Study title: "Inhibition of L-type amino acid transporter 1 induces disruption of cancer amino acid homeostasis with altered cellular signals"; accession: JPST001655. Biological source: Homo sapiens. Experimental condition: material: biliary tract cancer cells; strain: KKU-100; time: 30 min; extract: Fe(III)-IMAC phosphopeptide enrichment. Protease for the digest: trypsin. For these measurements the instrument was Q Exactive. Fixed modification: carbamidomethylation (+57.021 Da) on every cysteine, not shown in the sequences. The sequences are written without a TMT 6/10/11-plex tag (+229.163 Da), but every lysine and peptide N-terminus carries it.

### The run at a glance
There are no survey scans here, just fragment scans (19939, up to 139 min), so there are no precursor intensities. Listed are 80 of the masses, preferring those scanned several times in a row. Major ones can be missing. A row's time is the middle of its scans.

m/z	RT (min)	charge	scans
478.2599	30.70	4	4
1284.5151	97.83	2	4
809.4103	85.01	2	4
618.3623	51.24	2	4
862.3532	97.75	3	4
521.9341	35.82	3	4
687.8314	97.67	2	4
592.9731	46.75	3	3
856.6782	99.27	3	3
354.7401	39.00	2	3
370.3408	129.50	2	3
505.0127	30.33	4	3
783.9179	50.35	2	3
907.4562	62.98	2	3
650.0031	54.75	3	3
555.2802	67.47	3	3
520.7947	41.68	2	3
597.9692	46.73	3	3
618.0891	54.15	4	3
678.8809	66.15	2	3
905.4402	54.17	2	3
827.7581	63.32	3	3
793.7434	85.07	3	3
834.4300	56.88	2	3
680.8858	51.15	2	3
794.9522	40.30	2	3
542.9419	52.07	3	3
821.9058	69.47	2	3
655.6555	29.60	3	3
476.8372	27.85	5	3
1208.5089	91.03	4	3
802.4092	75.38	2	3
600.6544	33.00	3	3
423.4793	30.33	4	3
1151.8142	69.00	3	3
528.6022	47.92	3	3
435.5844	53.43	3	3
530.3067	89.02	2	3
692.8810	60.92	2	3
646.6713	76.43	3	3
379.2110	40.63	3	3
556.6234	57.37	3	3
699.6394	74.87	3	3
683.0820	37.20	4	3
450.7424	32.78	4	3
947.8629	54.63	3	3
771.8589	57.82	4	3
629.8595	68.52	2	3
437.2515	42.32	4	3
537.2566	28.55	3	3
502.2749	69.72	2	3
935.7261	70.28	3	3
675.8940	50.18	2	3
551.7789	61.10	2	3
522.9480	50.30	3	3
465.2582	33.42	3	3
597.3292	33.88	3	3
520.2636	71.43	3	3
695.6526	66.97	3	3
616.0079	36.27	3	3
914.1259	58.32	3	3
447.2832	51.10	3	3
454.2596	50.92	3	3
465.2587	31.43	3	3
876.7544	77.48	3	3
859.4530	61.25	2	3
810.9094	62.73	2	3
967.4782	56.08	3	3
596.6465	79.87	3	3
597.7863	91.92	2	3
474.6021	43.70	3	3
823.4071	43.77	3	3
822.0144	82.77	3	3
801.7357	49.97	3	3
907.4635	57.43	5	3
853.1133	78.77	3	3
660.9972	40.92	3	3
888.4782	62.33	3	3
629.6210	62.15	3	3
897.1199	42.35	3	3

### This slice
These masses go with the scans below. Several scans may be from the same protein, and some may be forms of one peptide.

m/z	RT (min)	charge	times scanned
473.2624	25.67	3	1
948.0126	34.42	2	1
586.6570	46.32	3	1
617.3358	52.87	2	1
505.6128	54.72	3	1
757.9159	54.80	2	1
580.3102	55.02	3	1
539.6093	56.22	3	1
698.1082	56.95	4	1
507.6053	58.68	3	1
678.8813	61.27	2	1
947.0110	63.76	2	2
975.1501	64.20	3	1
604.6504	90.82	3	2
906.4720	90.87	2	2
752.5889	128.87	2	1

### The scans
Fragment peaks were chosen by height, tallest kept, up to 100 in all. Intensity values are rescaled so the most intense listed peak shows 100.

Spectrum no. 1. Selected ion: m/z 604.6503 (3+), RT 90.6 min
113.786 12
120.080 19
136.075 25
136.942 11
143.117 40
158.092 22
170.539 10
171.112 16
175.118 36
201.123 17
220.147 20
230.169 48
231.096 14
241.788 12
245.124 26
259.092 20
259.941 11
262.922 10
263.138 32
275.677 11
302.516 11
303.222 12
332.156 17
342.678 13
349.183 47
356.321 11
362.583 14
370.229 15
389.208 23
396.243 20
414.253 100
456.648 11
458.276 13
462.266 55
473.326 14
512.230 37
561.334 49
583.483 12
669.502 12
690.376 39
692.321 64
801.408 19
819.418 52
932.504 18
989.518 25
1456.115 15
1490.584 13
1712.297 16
Identified fragments: y1 +R at 175.118, y3 +SS at 349.183, y4 +L at 462.266, y5 +V at 561.334, y6 +E at 690.376, y7 +E at 819.418, y8 +L at 932.504, y9 +G at 989.518, b2 +TT(+79.97) at 512.230, y1-NH3 at 158.092, y2-NH3 at 245.124, y3-NH3 at 332.156, y7-H2O at 801.408, b2-H3PO4 at 414.253, b4-H2O at 692.321, a1 at 303.222, int LG-CO at 143.117, int LG at 171.112, int LS at 201.123, int EE-CO at 231.096, int EE at 259.092, tag ion at 230.169
Proposed peptides: {"TT(+79.97)PTLGLEEVLSSR": "likely", "T(+79.97)TPTLGLEEVLSSR": "long shot"}
The peaks do not settle the modification site.
From: Krueppel-like factor 4 (KLF4, O43474)

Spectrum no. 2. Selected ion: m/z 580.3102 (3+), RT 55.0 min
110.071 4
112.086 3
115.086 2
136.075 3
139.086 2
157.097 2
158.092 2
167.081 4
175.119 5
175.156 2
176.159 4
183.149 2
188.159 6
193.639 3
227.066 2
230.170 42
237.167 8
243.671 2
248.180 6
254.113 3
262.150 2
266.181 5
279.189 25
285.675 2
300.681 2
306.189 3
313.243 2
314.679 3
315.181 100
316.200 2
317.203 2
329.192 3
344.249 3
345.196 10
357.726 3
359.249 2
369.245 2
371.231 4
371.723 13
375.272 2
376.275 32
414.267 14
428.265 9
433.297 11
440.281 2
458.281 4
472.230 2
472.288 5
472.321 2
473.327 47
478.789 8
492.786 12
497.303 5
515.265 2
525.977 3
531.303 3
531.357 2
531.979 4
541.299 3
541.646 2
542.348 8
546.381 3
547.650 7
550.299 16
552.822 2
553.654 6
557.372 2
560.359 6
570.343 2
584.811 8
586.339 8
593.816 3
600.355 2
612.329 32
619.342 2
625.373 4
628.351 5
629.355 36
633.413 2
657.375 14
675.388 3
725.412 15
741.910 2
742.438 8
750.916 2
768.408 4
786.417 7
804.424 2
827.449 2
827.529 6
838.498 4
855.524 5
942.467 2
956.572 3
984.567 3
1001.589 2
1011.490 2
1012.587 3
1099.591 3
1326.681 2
Identified fragments: y1 +K at 376.275, y2 +P at 473.327, y2²⁺ at 237.167, b1²⁺ +R at 193.639, b4 +AGD at 629.355, b4²⁺ at 315.181, b5 +L at 742.438, b5²⁺ at 371.723, b6 +L at 855.524, b6²⁺ at 428.265, b7 +E at 984.567, b7²⁺ at 492.786, b8 +D at 1099.591, b8²⁺ at 550.299, y1-NH3 at 359.249, y3-H3PO4 at 542.348, y4-H3PO4 at 657.375, y4-H3PO4²⁺ at 329.192, y5-H3PO4 at 786.417, y7-H3PO4 at 1012.587, b2-NH3 at 440.281, b3-NH3 at 497.303, b4-NH3 at 612.329, b5-NH3 at 725.412, b6-NH3 at 838.498, b8-H2O²⁺ at 541.299, b9-H3PO4²⁺ at 584.811, a6 at 827.529, a7 at 956.572, parent-H3PO4³⁺ at 547.650, immonium R-NH3 at 112.086, tag ion at 230.170
Proposed peptides: {"RAGDLLEDS(+79.97)PK": "near certain"}
From: Hepatoma-derived growth factor (HDGF, P51858)

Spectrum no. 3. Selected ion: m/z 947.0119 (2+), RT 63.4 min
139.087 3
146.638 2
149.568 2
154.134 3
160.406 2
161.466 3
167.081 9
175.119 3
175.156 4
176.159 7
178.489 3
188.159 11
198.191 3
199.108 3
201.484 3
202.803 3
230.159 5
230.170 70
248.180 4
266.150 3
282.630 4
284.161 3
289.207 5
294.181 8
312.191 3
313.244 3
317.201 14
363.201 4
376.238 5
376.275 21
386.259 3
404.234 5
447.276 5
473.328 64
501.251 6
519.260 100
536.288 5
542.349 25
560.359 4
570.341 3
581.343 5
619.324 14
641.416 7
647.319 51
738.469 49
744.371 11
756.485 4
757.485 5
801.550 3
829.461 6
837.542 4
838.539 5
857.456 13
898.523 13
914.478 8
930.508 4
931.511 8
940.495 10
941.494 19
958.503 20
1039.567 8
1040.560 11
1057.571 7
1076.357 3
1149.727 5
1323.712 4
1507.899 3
Identified fragments: y1 +K at 376.275, y2 +P at 473.328, b1 +S at 317.201, b2 +S at 404.234, b3 +D at 519.260, b4 +Q at 647.319, b5 +P at 744.371, b6 +L at 857.456, b7 +T at 958.503, b8 +V at 1057.571, y3-H3PO4 at 542.349, y4-H3PO4 at 641.416, y5-H3PO4 at 738.469, y6-H3PO4 at 837.542, b3-H2O at 501.251, b7-H2O at 940.495, b8-H2O at 1039.567, a1 at 289.207, a2 at 376.238, a4 at 619.324, a6 at 829.461, a7 at 930.508, int PLT-H2O at 294.181, int PLT at 312.191, tag ion at 230.170
Proposed peptides: {"SSDQPLTVPVS(+79.97)PK": "near certain"}
From: Targeting protein for Xklp2 (TPX2, Q9ULW0)

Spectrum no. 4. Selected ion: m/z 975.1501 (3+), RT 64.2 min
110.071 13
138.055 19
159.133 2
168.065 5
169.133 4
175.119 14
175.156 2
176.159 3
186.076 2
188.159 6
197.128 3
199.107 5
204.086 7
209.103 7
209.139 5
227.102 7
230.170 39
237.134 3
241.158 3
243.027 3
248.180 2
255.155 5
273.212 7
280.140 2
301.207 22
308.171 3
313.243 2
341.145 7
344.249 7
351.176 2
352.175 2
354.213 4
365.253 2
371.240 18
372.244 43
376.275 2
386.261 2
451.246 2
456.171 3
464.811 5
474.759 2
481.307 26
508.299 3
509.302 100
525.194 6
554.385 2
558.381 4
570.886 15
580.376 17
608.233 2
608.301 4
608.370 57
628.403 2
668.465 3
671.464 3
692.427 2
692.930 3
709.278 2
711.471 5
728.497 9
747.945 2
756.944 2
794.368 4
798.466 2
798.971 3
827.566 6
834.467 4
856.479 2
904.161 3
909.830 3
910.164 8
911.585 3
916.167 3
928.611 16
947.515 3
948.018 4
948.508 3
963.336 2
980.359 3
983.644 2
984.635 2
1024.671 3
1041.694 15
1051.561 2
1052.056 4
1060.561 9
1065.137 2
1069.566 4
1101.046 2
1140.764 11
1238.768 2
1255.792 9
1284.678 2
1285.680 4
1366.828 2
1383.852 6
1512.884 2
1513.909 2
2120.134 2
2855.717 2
Identified fragments: y1 +R at 175.119, y3 +PV at 371.240, y4 +K at 728.497, y5 +V at 827.566, y6 +T at 928.611, y6²⁺ at 464.811, y7 +L at 1041.694, y8 +V at 1140.764, y8²⁺ at 570.886, y9 +D at 1255.792, y9²⁺ at 628.403, y10 +Q at 1383.852, y10²⁺ at 692.427, y11 +E at 1512.884, y11²⁺ at 756.944, b1 +A at 301.207, b2 +A at 372.244, b3 +H at 509.302, b3²⁺ at 255.155, b4 +V at 608.370, b6 +PE at 834.467, b7 +N at 948.508, b7²⁺ at 474.759, y3-NH3 at 354.213, y4-NH3 at 711.471, y6-NH3 at 911.585, y7-NH3 at 1024.671, y9-NH3 at 1238.768, y10-NH3 at 1366.828, y11-H2O²⁺ at 747.945, y12-H3PO4²⁺ at 798.466, a1 at 273.212, a2 at 344.249, a3 at 481.307, a4 at 580.376, int VP-CO at 169.133, int VP at 197.128, int PE-CO at 199.107, int AH at 209.103, int HV-CO at 209.139, int PE at 227.102, int HV at 237.134, int AHV at 308.171, int PEN at 341.145, int VKP at 554.385, int TVK at 558.381, int LTVK at 671.464, immonium H at 110.071, tag ion at 230.170, y10²⁺ iso1 at 692.930, y12-H3PO4²⁺ iso1 at 798.971
Proposed peptides: {"AAHVPENS(+79.97)DT(+79.97)EQDVLTVKPVR": "near certain"}
From: Zinc finger protein 106 (ZNF106, Q9H2Y7)

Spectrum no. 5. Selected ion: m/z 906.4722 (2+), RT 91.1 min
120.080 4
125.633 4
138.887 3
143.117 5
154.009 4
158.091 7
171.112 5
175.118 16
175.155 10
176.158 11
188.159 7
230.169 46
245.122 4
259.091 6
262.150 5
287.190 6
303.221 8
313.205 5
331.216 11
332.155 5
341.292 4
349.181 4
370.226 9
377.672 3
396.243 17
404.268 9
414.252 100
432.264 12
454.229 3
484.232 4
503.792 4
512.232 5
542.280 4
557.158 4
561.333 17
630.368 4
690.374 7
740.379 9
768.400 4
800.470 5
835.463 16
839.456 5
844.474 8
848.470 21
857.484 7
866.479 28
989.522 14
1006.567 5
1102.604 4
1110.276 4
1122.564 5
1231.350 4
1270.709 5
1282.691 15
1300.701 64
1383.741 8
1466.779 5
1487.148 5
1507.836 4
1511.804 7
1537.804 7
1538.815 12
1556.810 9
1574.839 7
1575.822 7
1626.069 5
Identified fragments: y1 +R at 175.118, y2 +S at 262.150, y3 +S at 349.181, y5 +VL at 561.333, y6 +E at 690.374, y9 +GLE at 989.522, y10 +L at 1102.604, y12 +PT at 1300.701, b1 +T at 331.216, b2 +T(+79.97) at 512.232, b8 at 1122.564, y1-NH3 at 158.091, y2-NH3 at 245.122, y3-NH3 at 332.155, y12-H2O at 1282.691, y13-H3PO4 at 1383.741, b2-H3PO4 at 414.252, a1 at 303.221, a2 at 484.232, parent-H3PO4²⁺ at 857.484, int LG-CO at 143.117, int LG at 171.112, int EE at 259.091, tag ion at 230.169
Proposed peptides: {"TT(+79.97)PTLGLEEVLSSR": "very likely", "TTPT(+79.97)LGLEEVLSSR": "long shot"}
The peaks do not settle the modification site.
From: Krueppel-like factor 4 (KLF4, O43474)

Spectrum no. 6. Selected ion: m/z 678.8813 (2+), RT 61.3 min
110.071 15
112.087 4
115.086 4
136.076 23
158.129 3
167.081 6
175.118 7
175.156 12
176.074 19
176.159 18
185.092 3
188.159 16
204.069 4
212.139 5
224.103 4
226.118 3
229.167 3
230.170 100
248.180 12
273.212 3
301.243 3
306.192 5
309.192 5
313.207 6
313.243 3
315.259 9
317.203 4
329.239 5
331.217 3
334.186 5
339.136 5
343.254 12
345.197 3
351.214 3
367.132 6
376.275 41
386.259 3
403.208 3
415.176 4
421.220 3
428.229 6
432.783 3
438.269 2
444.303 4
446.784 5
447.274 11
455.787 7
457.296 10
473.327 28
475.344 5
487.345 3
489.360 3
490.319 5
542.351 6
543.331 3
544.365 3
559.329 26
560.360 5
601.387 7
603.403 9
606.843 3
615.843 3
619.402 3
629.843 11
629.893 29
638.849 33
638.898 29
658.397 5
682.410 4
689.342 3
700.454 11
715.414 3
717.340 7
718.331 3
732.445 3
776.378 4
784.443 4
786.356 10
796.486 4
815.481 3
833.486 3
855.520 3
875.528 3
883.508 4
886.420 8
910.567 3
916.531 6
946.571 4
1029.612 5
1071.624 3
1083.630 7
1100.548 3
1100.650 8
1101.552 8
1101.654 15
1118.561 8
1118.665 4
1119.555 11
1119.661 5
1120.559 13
Identified fragments: y1 +K at 376.275, y2 +V at 475.344, b1 +L at 343.254, b2 +T at 444.303, b3 +D at 559.329, b4 +V at 658.397, b5 +G at 715.414, y3-H3PO4 at 544.365, y4-H3PO4 at 601.387, y5-H3PO4 at 700.454, y6-H3PO4 at 815.481, y7-H3PO4 at 916.531, b6-H3PO4 at 784.443, b7-H3PO4 at 883.508, a1 at 315.259, parent-H3PO4²⁺ at 629.893, tag ion at 230.170
Proposed peptides: {"LTDVGS(+79.97)VK": "near certain"}
From: Phospholipase D1 (PLD1, Q13393)

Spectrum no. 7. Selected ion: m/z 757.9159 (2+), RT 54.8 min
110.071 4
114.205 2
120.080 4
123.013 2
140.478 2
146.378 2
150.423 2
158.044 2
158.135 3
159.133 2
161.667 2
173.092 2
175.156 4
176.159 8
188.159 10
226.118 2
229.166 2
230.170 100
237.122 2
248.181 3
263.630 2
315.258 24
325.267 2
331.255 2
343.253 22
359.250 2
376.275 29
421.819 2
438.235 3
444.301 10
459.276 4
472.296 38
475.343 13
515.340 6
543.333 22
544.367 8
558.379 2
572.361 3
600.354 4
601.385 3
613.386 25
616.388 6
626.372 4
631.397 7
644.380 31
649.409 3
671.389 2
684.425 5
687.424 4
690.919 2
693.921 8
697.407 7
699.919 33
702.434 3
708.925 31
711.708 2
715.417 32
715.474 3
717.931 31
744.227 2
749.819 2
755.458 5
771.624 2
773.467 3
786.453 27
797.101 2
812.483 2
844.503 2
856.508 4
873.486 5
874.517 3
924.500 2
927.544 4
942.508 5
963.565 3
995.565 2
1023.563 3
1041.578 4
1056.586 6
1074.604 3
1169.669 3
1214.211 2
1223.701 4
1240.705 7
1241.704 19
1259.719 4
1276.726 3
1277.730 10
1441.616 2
Identified fragments: y1 +K at 376.275, y2 +V at 475.343, b1 +L at 343.253, b2 +E at 472.296, b3 +A at 543.333, b4 +T at 644.380, b5 +A at 715.417, b6 +A at 786.453, b7 +S at 873.486, y1-NH3 at 359.250, y3-H3PO4 at 544.367, y4-H3PO4 at 631.397, y5-H3PO4 at 702.434, y6-H3PO4 at 773.467, y7-H3PO4 at 874.517, y9-H3PO4 at 1074.604, b4-H2O at 626.372, b5-H2O at 697.407, b8-H3PO4 at 942.508, b9-H3PO4 at 1041.578, a1 at 315.258, a2 at 444.301, a3 at 515.340, a4 at 616.388, a5 at 687.424, parent-H3PO4²⁺ at 708.925, int AT at 173.092, tag ion at 230.170
Proposed peptides: {"LEATAASS(+79.97)VK": "near certain"}
From: Anillin (ANLN, Q9NQW6)

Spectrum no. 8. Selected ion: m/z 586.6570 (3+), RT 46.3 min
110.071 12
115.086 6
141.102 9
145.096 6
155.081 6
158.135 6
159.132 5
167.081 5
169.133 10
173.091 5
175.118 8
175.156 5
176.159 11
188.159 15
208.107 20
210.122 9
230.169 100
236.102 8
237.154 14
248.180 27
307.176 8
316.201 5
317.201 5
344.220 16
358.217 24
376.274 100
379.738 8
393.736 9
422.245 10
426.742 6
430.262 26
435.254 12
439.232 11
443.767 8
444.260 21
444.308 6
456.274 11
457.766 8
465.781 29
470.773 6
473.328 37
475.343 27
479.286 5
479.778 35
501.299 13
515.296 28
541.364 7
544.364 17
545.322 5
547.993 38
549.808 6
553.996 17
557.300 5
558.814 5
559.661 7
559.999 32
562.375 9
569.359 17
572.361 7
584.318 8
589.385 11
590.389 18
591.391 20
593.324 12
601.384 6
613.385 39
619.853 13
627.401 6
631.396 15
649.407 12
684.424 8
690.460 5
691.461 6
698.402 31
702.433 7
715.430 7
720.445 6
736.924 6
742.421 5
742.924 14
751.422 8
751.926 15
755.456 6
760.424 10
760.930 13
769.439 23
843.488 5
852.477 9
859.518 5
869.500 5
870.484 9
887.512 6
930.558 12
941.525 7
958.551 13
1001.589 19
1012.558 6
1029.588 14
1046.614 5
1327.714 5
Against scan 7, this peptide measures about 243.13 Da heavier. The peaks in common include that scan's y1 and y2. Moved by the same mass: scan 7's b2 to 715.430 (b4 here), b4 to 887.512 (b6 here), b5 to 958.551 (b7 here), b6 to 1029.588 (b8 here).
Identified fragments: y1 +K at 376.274, y2 +V at 475.343, b1 +S at 317.201, b2²⁺ +R at 237.154, b4 +LE at 715.430, b4²⁺ at 358.217, b5²⁺ +A at 393.736, b6 +T at 887.512, b6²⁺ at 444.260, b7 +A at 958.551, b7²⁺ at 479.778, b8 +A at 1029.588, b8²⁺ at 515.296, b9²⁺ +S at 558.814, y3-H3PO4 at 544.364, y4-H3PO4 at 631.396, y4-H3PO4²⁺ at 316.201, y5-H3PO4 at 702.433, b2-NH3 at 456.274, b3-NH3 at 569.359, b4-NH3 at 698.402, b5-NH3 at 769.439, b6-H2O at 869.500, b6-NH3 at 870.484, b6-H2O²⁺ at 435.254, b7-NH3 at 941.525, b7-H2O²⁺ at 470.773, b8-NH3 at 1012.558, b9-H2O²⁺ at 549.808, b10-H3PO4²⁺ at 593.324, a6 at 859.518, a7 at 930.558, a8 at 1001.589, parent-H3PO4³⁺ at 553.996, tag ion at 230.169
Proposed peptides: {"SRLEATAASS(+79.97)VK": "toss-up", "SRLEATAAS(+79.97)SVK": "toss-up"}
The peaks do not settle the modification site.
From: Anillin (ANLN, Q9NQW6)

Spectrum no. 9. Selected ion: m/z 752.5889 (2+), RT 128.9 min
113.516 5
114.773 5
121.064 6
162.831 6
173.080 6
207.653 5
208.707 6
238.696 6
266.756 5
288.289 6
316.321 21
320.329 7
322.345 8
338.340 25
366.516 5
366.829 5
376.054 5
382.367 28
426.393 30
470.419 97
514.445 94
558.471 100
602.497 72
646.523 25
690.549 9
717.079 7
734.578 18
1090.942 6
Identified fragments: none made
Proposed peptides: no confident match

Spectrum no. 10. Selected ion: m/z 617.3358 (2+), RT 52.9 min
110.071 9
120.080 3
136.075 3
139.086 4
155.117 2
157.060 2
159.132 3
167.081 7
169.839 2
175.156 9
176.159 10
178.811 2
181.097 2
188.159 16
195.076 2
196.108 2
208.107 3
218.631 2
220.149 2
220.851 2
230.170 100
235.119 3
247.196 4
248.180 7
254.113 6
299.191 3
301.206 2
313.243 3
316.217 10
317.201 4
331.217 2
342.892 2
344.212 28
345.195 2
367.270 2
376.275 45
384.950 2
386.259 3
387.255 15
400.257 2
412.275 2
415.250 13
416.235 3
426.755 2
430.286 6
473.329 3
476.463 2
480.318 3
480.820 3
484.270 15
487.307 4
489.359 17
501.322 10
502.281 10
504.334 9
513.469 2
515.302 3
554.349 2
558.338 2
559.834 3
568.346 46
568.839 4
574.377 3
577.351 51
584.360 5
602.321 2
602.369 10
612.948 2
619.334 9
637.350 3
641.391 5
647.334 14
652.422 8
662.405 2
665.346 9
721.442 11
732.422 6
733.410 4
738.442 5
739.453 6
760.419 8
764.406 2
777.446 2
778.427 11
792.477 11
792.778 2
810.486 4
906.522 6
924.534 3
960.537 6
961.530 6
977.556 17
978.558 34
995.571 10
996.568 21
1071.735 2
Identified fragments: y1 +K at 376.275, b1 +T at 331.217, b2 +V at 430.286, b3 +A at 501.322, b4 +G at 558.338, b2-H2O at 412.275, a3 at 473.329, parent-H3PO4²⁺ at 568.346, immonium Y at 136.075, tag ion at 230.170
Proposed peptides: {"TVAGY(+79.97)GK": "very likely"}
From: Ephrin type-B receptor 1 (EPHB1, P54762)

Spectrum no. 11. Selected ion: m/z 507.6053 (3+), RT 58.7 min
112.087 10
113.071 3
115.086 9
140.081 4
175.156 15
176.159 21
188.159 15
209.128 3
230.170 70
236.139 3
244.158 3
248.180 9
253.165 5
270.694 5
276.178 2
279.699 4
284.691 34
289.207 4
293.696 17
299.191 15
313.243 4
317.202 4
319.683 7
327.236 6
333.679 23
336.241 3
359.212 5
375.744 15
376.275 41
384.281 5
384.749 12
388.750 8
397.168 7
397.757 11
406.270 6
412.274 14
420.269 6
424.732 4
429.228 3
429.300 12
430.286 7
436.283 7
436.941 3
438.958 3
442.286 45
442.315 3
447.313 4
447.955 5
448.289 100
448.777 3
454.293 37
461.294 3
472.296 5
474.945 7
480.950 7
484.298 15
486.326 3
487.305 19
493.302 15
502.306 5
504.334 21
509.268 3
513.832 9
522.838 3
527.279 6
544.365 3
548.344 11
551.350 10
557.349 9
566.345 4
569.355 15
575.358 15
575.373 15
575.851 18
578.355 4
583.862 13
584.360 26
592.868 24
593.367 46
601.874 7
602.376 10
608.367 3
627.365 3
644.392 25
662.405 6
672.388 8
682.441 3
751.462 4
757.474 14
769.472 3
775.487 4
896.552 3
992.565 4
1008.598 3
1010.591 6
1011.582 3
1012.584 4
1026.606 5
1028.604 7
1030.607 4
Identified fragments: y1 +K at 376.275, y2 +Q at 504.334, y3 +A at 575.373, b1 +S(+79.97) at 397.168, b3²⁺ +LR at 333.679, y2-H2O at 486.326, y2-NH3 at 487.305, y2-NH3²⁺ at 244.158, y4-H3PO4 at 644.392, y5-H3PO4 at 757.474, y7-H3PO4²⁺ at 513.832, b2-H3PO4 at 412.274, b3-H3PO4²⁺ at 284.691, b5-H3PO4²⁺ at 424.732, parent-H3PO4³⁺ at 474.945, immonium R-NH3 at 112.087, tag ion at 230.170
Proposed peptides: {"S(+79.97)LRLS(+79.97)AQK": "near certain"}
From: Targeting protein for Xklp2 (TPX2, Q9ULW0)

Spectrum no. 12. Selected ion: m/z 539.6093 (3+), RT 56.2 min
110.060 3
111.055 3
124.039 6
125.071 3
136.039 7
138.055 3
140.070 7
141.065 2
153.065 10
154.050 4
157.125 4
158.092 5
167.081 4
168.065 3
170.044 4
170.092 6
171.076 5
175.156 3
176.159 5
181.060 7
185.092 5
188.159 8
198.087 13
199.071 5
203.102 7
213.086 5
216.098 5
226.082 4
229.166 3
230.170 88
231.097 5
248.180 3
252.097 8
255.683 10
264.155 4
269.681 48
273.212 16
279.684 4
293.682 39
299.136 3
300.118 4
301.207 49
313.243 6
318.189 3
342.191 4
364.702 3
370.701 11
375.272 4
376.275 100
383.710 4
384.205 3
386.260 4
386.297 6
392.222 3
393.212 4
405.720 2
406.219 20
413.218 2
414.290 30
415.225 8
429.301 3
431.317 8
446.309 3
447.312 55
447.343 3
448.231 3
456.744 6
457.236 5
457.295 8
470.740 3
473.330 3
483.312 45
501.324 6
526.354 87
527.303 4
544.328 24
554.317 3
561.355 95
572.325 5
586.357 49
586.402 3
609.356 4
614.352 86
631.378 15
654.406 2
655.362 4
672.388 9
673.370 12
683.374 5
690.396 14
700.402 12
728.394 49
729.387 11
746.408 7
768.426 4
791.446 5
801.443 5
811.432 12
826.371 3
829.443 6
Identified fragments: y1 +K at 376.275, y2 +A at 447.312, y3 +N at 561.355, y4 +E at 690.396, y5 +T at 791.446, b1 +A at 301.207, b2 +L at 414.290, b5 +S(+79.97)MN at 826.371, y2-H2O at 429.301, y3-NH3 at 544.328, y4-H2O at 672.388, y4-NH3 at 673.370, b3-H3PO4 at 483.312, b4-H3PO4 at 614.352, b5-H3PO4 at 728.394, b6-H3PO4 at 829.443, a1 at 273.212, a2 at 386.297, int NT-H2O at 198.087, int TE-CO at 203.102, int TE-H2O at 213.086, int NT at 216.098, int TE at 231.097, tag ion at 230.170
Proposed peptides: {"ALS(+79.97)MNTENAK": "near certain"}
From: Isoform 6 of Sodium bicarbonate cotransporter 3 (SLC4A7, Q9Y6M7-6) (or a close relative)

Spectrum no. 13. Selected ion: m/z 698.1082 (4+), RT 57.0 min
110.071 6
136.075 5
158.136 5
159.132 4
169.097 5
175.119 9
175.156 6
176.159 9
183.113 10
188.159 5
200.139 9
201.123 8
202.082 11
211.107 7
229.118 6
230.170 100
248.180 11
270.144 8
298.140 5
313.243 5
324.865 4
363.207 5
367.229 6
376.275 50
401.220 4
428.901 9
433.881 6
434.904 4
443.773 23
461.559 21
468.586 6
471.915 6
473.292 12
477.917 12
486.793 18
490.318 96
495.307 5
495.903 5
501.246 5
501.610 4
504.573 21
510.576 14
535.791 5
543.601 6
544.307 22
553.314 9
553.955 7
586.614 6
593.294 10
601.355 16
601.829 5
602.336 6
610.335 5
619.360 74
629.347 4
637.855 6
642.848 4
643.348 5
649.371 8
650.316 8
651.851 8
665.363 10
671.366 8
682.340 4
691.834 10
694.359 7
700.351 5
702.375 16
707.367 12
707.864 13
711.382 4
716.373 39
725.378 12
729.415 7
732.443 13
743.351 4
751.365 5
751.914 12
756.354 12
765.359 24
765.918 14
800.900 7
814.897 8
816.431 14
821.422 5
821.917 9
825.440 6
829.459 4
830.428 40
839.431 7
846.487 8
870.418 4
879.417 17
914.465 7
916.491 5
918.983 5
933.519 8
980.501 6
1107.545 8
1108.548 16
Identified fragments: y1 +K at 376.275, y2 +N at 490.318, y3 +E at 619.360, y4 +L at 732.443, y5 +N at 846.487, y6 +S at 933.519, b5²⁺ at 593.294, b6²⁺ +N at 650.316, b6³⁺ at 433.881, b8²⁺ +TE at 765.359, b8³⁺ at 510.576, b9²⁺ +V at 814.897, b9³⁺ at 543.601, b10²⁺ +E at 879.417, b10³⁺ at 586.614, y2-NH3 at 473.292, y3-H2O at 601.355, y3-NH3 at 602.336, y5-NH3 at 829.459, y6-NH3 at 916.491, b3-NH3²⁺ at 443.773, b4-H3PO4²⁺ at 486.793, b5-H3PO4²⁺ at 544.307, b7-H3PO4²⁺ at 651.851, b7-H2O²⁺ at 691.834, b8-H3PO4²⁺ at 716.373, b8-H2O²⁺ at 756.354, b10-H3PO4²⁺ at 830.428, b10-H2O²⁺ at 870.418, b13-H3PO4²⁺ at 980.501, int EV-CO at 201.123, int SN at 202.082, int EV-H2O at 211.107, int EV at 229.118, tag ion at 230.170
Proposed peptides: {"KRCS(+79.97)DNTEVEVSNLENK": "near certain"}
From: Anillin (ANLN, Q9NQW6)

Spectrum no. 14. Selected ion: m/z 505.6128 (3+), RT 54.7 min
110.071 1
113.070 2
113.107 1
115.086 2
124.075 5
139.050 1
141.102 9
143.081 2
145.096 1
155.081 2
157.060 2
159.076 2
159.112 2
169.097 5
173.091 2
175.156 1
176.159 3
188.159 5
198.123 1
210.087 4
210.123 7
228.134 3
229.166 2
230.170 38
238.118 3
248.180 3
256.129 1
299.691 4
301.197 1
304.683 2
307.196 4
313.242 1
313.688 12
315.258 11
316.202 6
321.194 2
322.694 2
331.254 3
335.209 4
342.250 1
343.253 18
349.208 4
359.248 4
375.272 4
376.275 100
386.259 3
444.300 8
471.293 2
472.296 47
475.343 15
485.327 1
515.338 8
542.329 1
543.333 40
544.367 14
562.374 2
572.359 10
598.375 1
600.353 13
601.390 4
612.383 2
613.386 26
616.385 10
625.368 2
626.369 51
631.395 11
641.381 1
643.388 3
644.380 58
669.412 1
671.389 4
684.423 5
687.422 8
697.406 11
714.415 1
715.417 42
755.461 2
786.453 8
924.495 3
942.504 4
The same neutral mass as scan 7, in a different charge state and at about the same time. A modification may sit on another residue here, which would move the fragments between the two sites. Recurring here: that scan's b1, b2, b3, b4, b5, b6, y1 and y2.
Identified fragments: y1 +K at 376.275, y2 +V at 475.343, y3 +S at 562.374, b1 +L at 343.253, b2 +E at 472.296, b3 +A at 543.333, b4 +T at 644.380, b5 +A at 715.417, b6 +A at 786.453, y1-NH3 at 359.248, y3-H2O at 544.367, y4-H3PO4 at 631.395, y4-H3PO4²⁺ at 316.202, b4-H2O at 626.369, b5-H2O at 697.406, b8-H3PO4 at 942.504, a1 at 315.258, a2 at 444.300, a3 at 515.338, a4 at 616.385, a5 at 687.422, int AA-CO at 115.086, int AA at 143.081, int AT-CO at 145.096, int AT-H2O at 155.081, int AT at 173.091, tag ion at 230.170
Proposed peptides: {"LEATAAS(+79.97)SVK": "likely", "LEATAASS(+79.97)VK": "long shot"}
The peaks do not settle the modification site.
From: Anillin (ANLN, Q9NQW6)

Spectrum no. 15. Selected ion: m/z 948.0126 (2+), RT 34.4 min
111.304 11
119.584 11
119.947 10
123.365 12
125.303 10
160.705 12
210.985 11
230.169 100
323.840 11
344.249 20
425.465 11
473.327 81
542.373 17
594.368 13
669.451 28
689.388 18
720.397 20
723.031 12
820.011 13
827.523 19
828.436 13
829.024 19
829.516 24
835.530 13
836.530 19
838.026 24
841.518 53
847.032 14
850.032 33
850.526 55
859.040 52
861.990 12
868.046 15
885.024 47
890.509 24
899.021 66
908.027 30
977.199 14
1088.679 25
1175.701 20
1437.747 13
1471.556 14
Identified fragments: none made
Proposed peptides: unidentified

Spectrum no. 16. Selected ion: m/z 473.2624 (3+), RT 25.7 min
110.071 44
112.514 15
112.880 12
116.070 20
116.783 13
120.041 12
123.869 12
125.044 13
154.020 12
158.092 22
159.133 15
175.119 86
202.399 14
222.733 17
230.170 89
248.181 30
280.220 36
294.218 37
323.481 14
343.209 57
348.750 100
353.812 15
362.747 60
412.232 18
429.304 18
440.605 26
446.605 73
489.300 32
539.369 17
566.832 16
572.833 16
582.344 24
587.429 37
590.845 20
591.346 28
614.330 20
Identified fragments: y1 +R at 175.119, y3 +PA at 343.209, b1 +K at 587.429, b1²⁺ at 294.218, b2²⁺ +H at 362.747, y1-NH3 at 158.092, y4-H3PO4 at 412.232, b5-H3PO4²⁺ at 489.300, parent-H3PO4³⁺ at 440.605, immonium H at 110.071, tag ion at 230.170
Proposed peptides: {"KHPSS(+79.97)PAR": "very likely"}
From: Targeting protein for Xklp2 (TPX2, Q9ULW0)

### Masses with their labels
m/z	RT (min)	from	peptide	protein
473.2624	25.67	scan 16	KHPSS(+79.97)PAR	TPX2
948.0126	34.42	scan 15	not assigned	-
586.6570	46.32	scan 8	SRLEATAASS(+79.97)VK (site uncertain)	ANLN
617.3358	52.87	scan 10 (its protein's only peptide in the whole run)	TVAGY(+79.97)GK	EPHB1 (rests on one peptide)
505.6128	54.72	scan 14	LEATAAS(+79.97)SVK (site uncertain)	ANLN
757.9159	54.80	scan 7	LEATAASS(+79.97)VK	ANLN
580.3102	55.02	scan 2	RAGDLLEDS(+79.97)PK	HDGF
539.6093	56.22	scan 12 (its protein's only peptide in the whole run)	ALS(+79.97)MNTENAK	SLC4A7 (or a close relative) (rests on one peptide)
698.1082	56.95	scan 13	KRCS(+79.97)DNTEVEVSNLENK	ANLN
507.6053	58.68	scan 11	S(+79.97)LRLS(+79.97)AQK	TPX2
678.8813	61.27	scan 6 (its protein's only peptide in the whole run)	LTDVGS(+79.97)VK	PLD1 (rests on one peptide)
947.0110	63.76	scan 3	SSDQPLTVPVS(+79.97)PK	TPX2
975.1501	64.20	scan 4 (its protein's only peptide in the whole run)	AAHVPENS(+79.97)DT(+79.97)EQDVLTVKPVR	ZNF106 (rests on one peptide)
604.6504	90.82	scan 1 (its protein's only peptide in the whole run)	TT(+79.97)PTLGLEEVLSSR (site uncertain)	KLF4 (rests on one peptide)
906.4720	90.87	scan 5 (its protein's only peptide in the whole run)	TT(+79.97)PTLGLEEVLSSR (site uncertain)	KLF4 (rests on one peptide)
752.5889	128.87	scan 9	not assigned	-

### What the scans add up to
- Scans 3, 11 and 16: 3 peptides of Targeting protein for Xklp2 (TPX2, Q9ULW0). These scans cover residues 121-128, 289-296 and 728-740 of its 747 residues.
- Scans 7, 8, 13 and 14: 3 peptides of Anillin (ANLN, Q9NQW6). These scans cover residues 69-85 and 132-143 of its 1124 residues.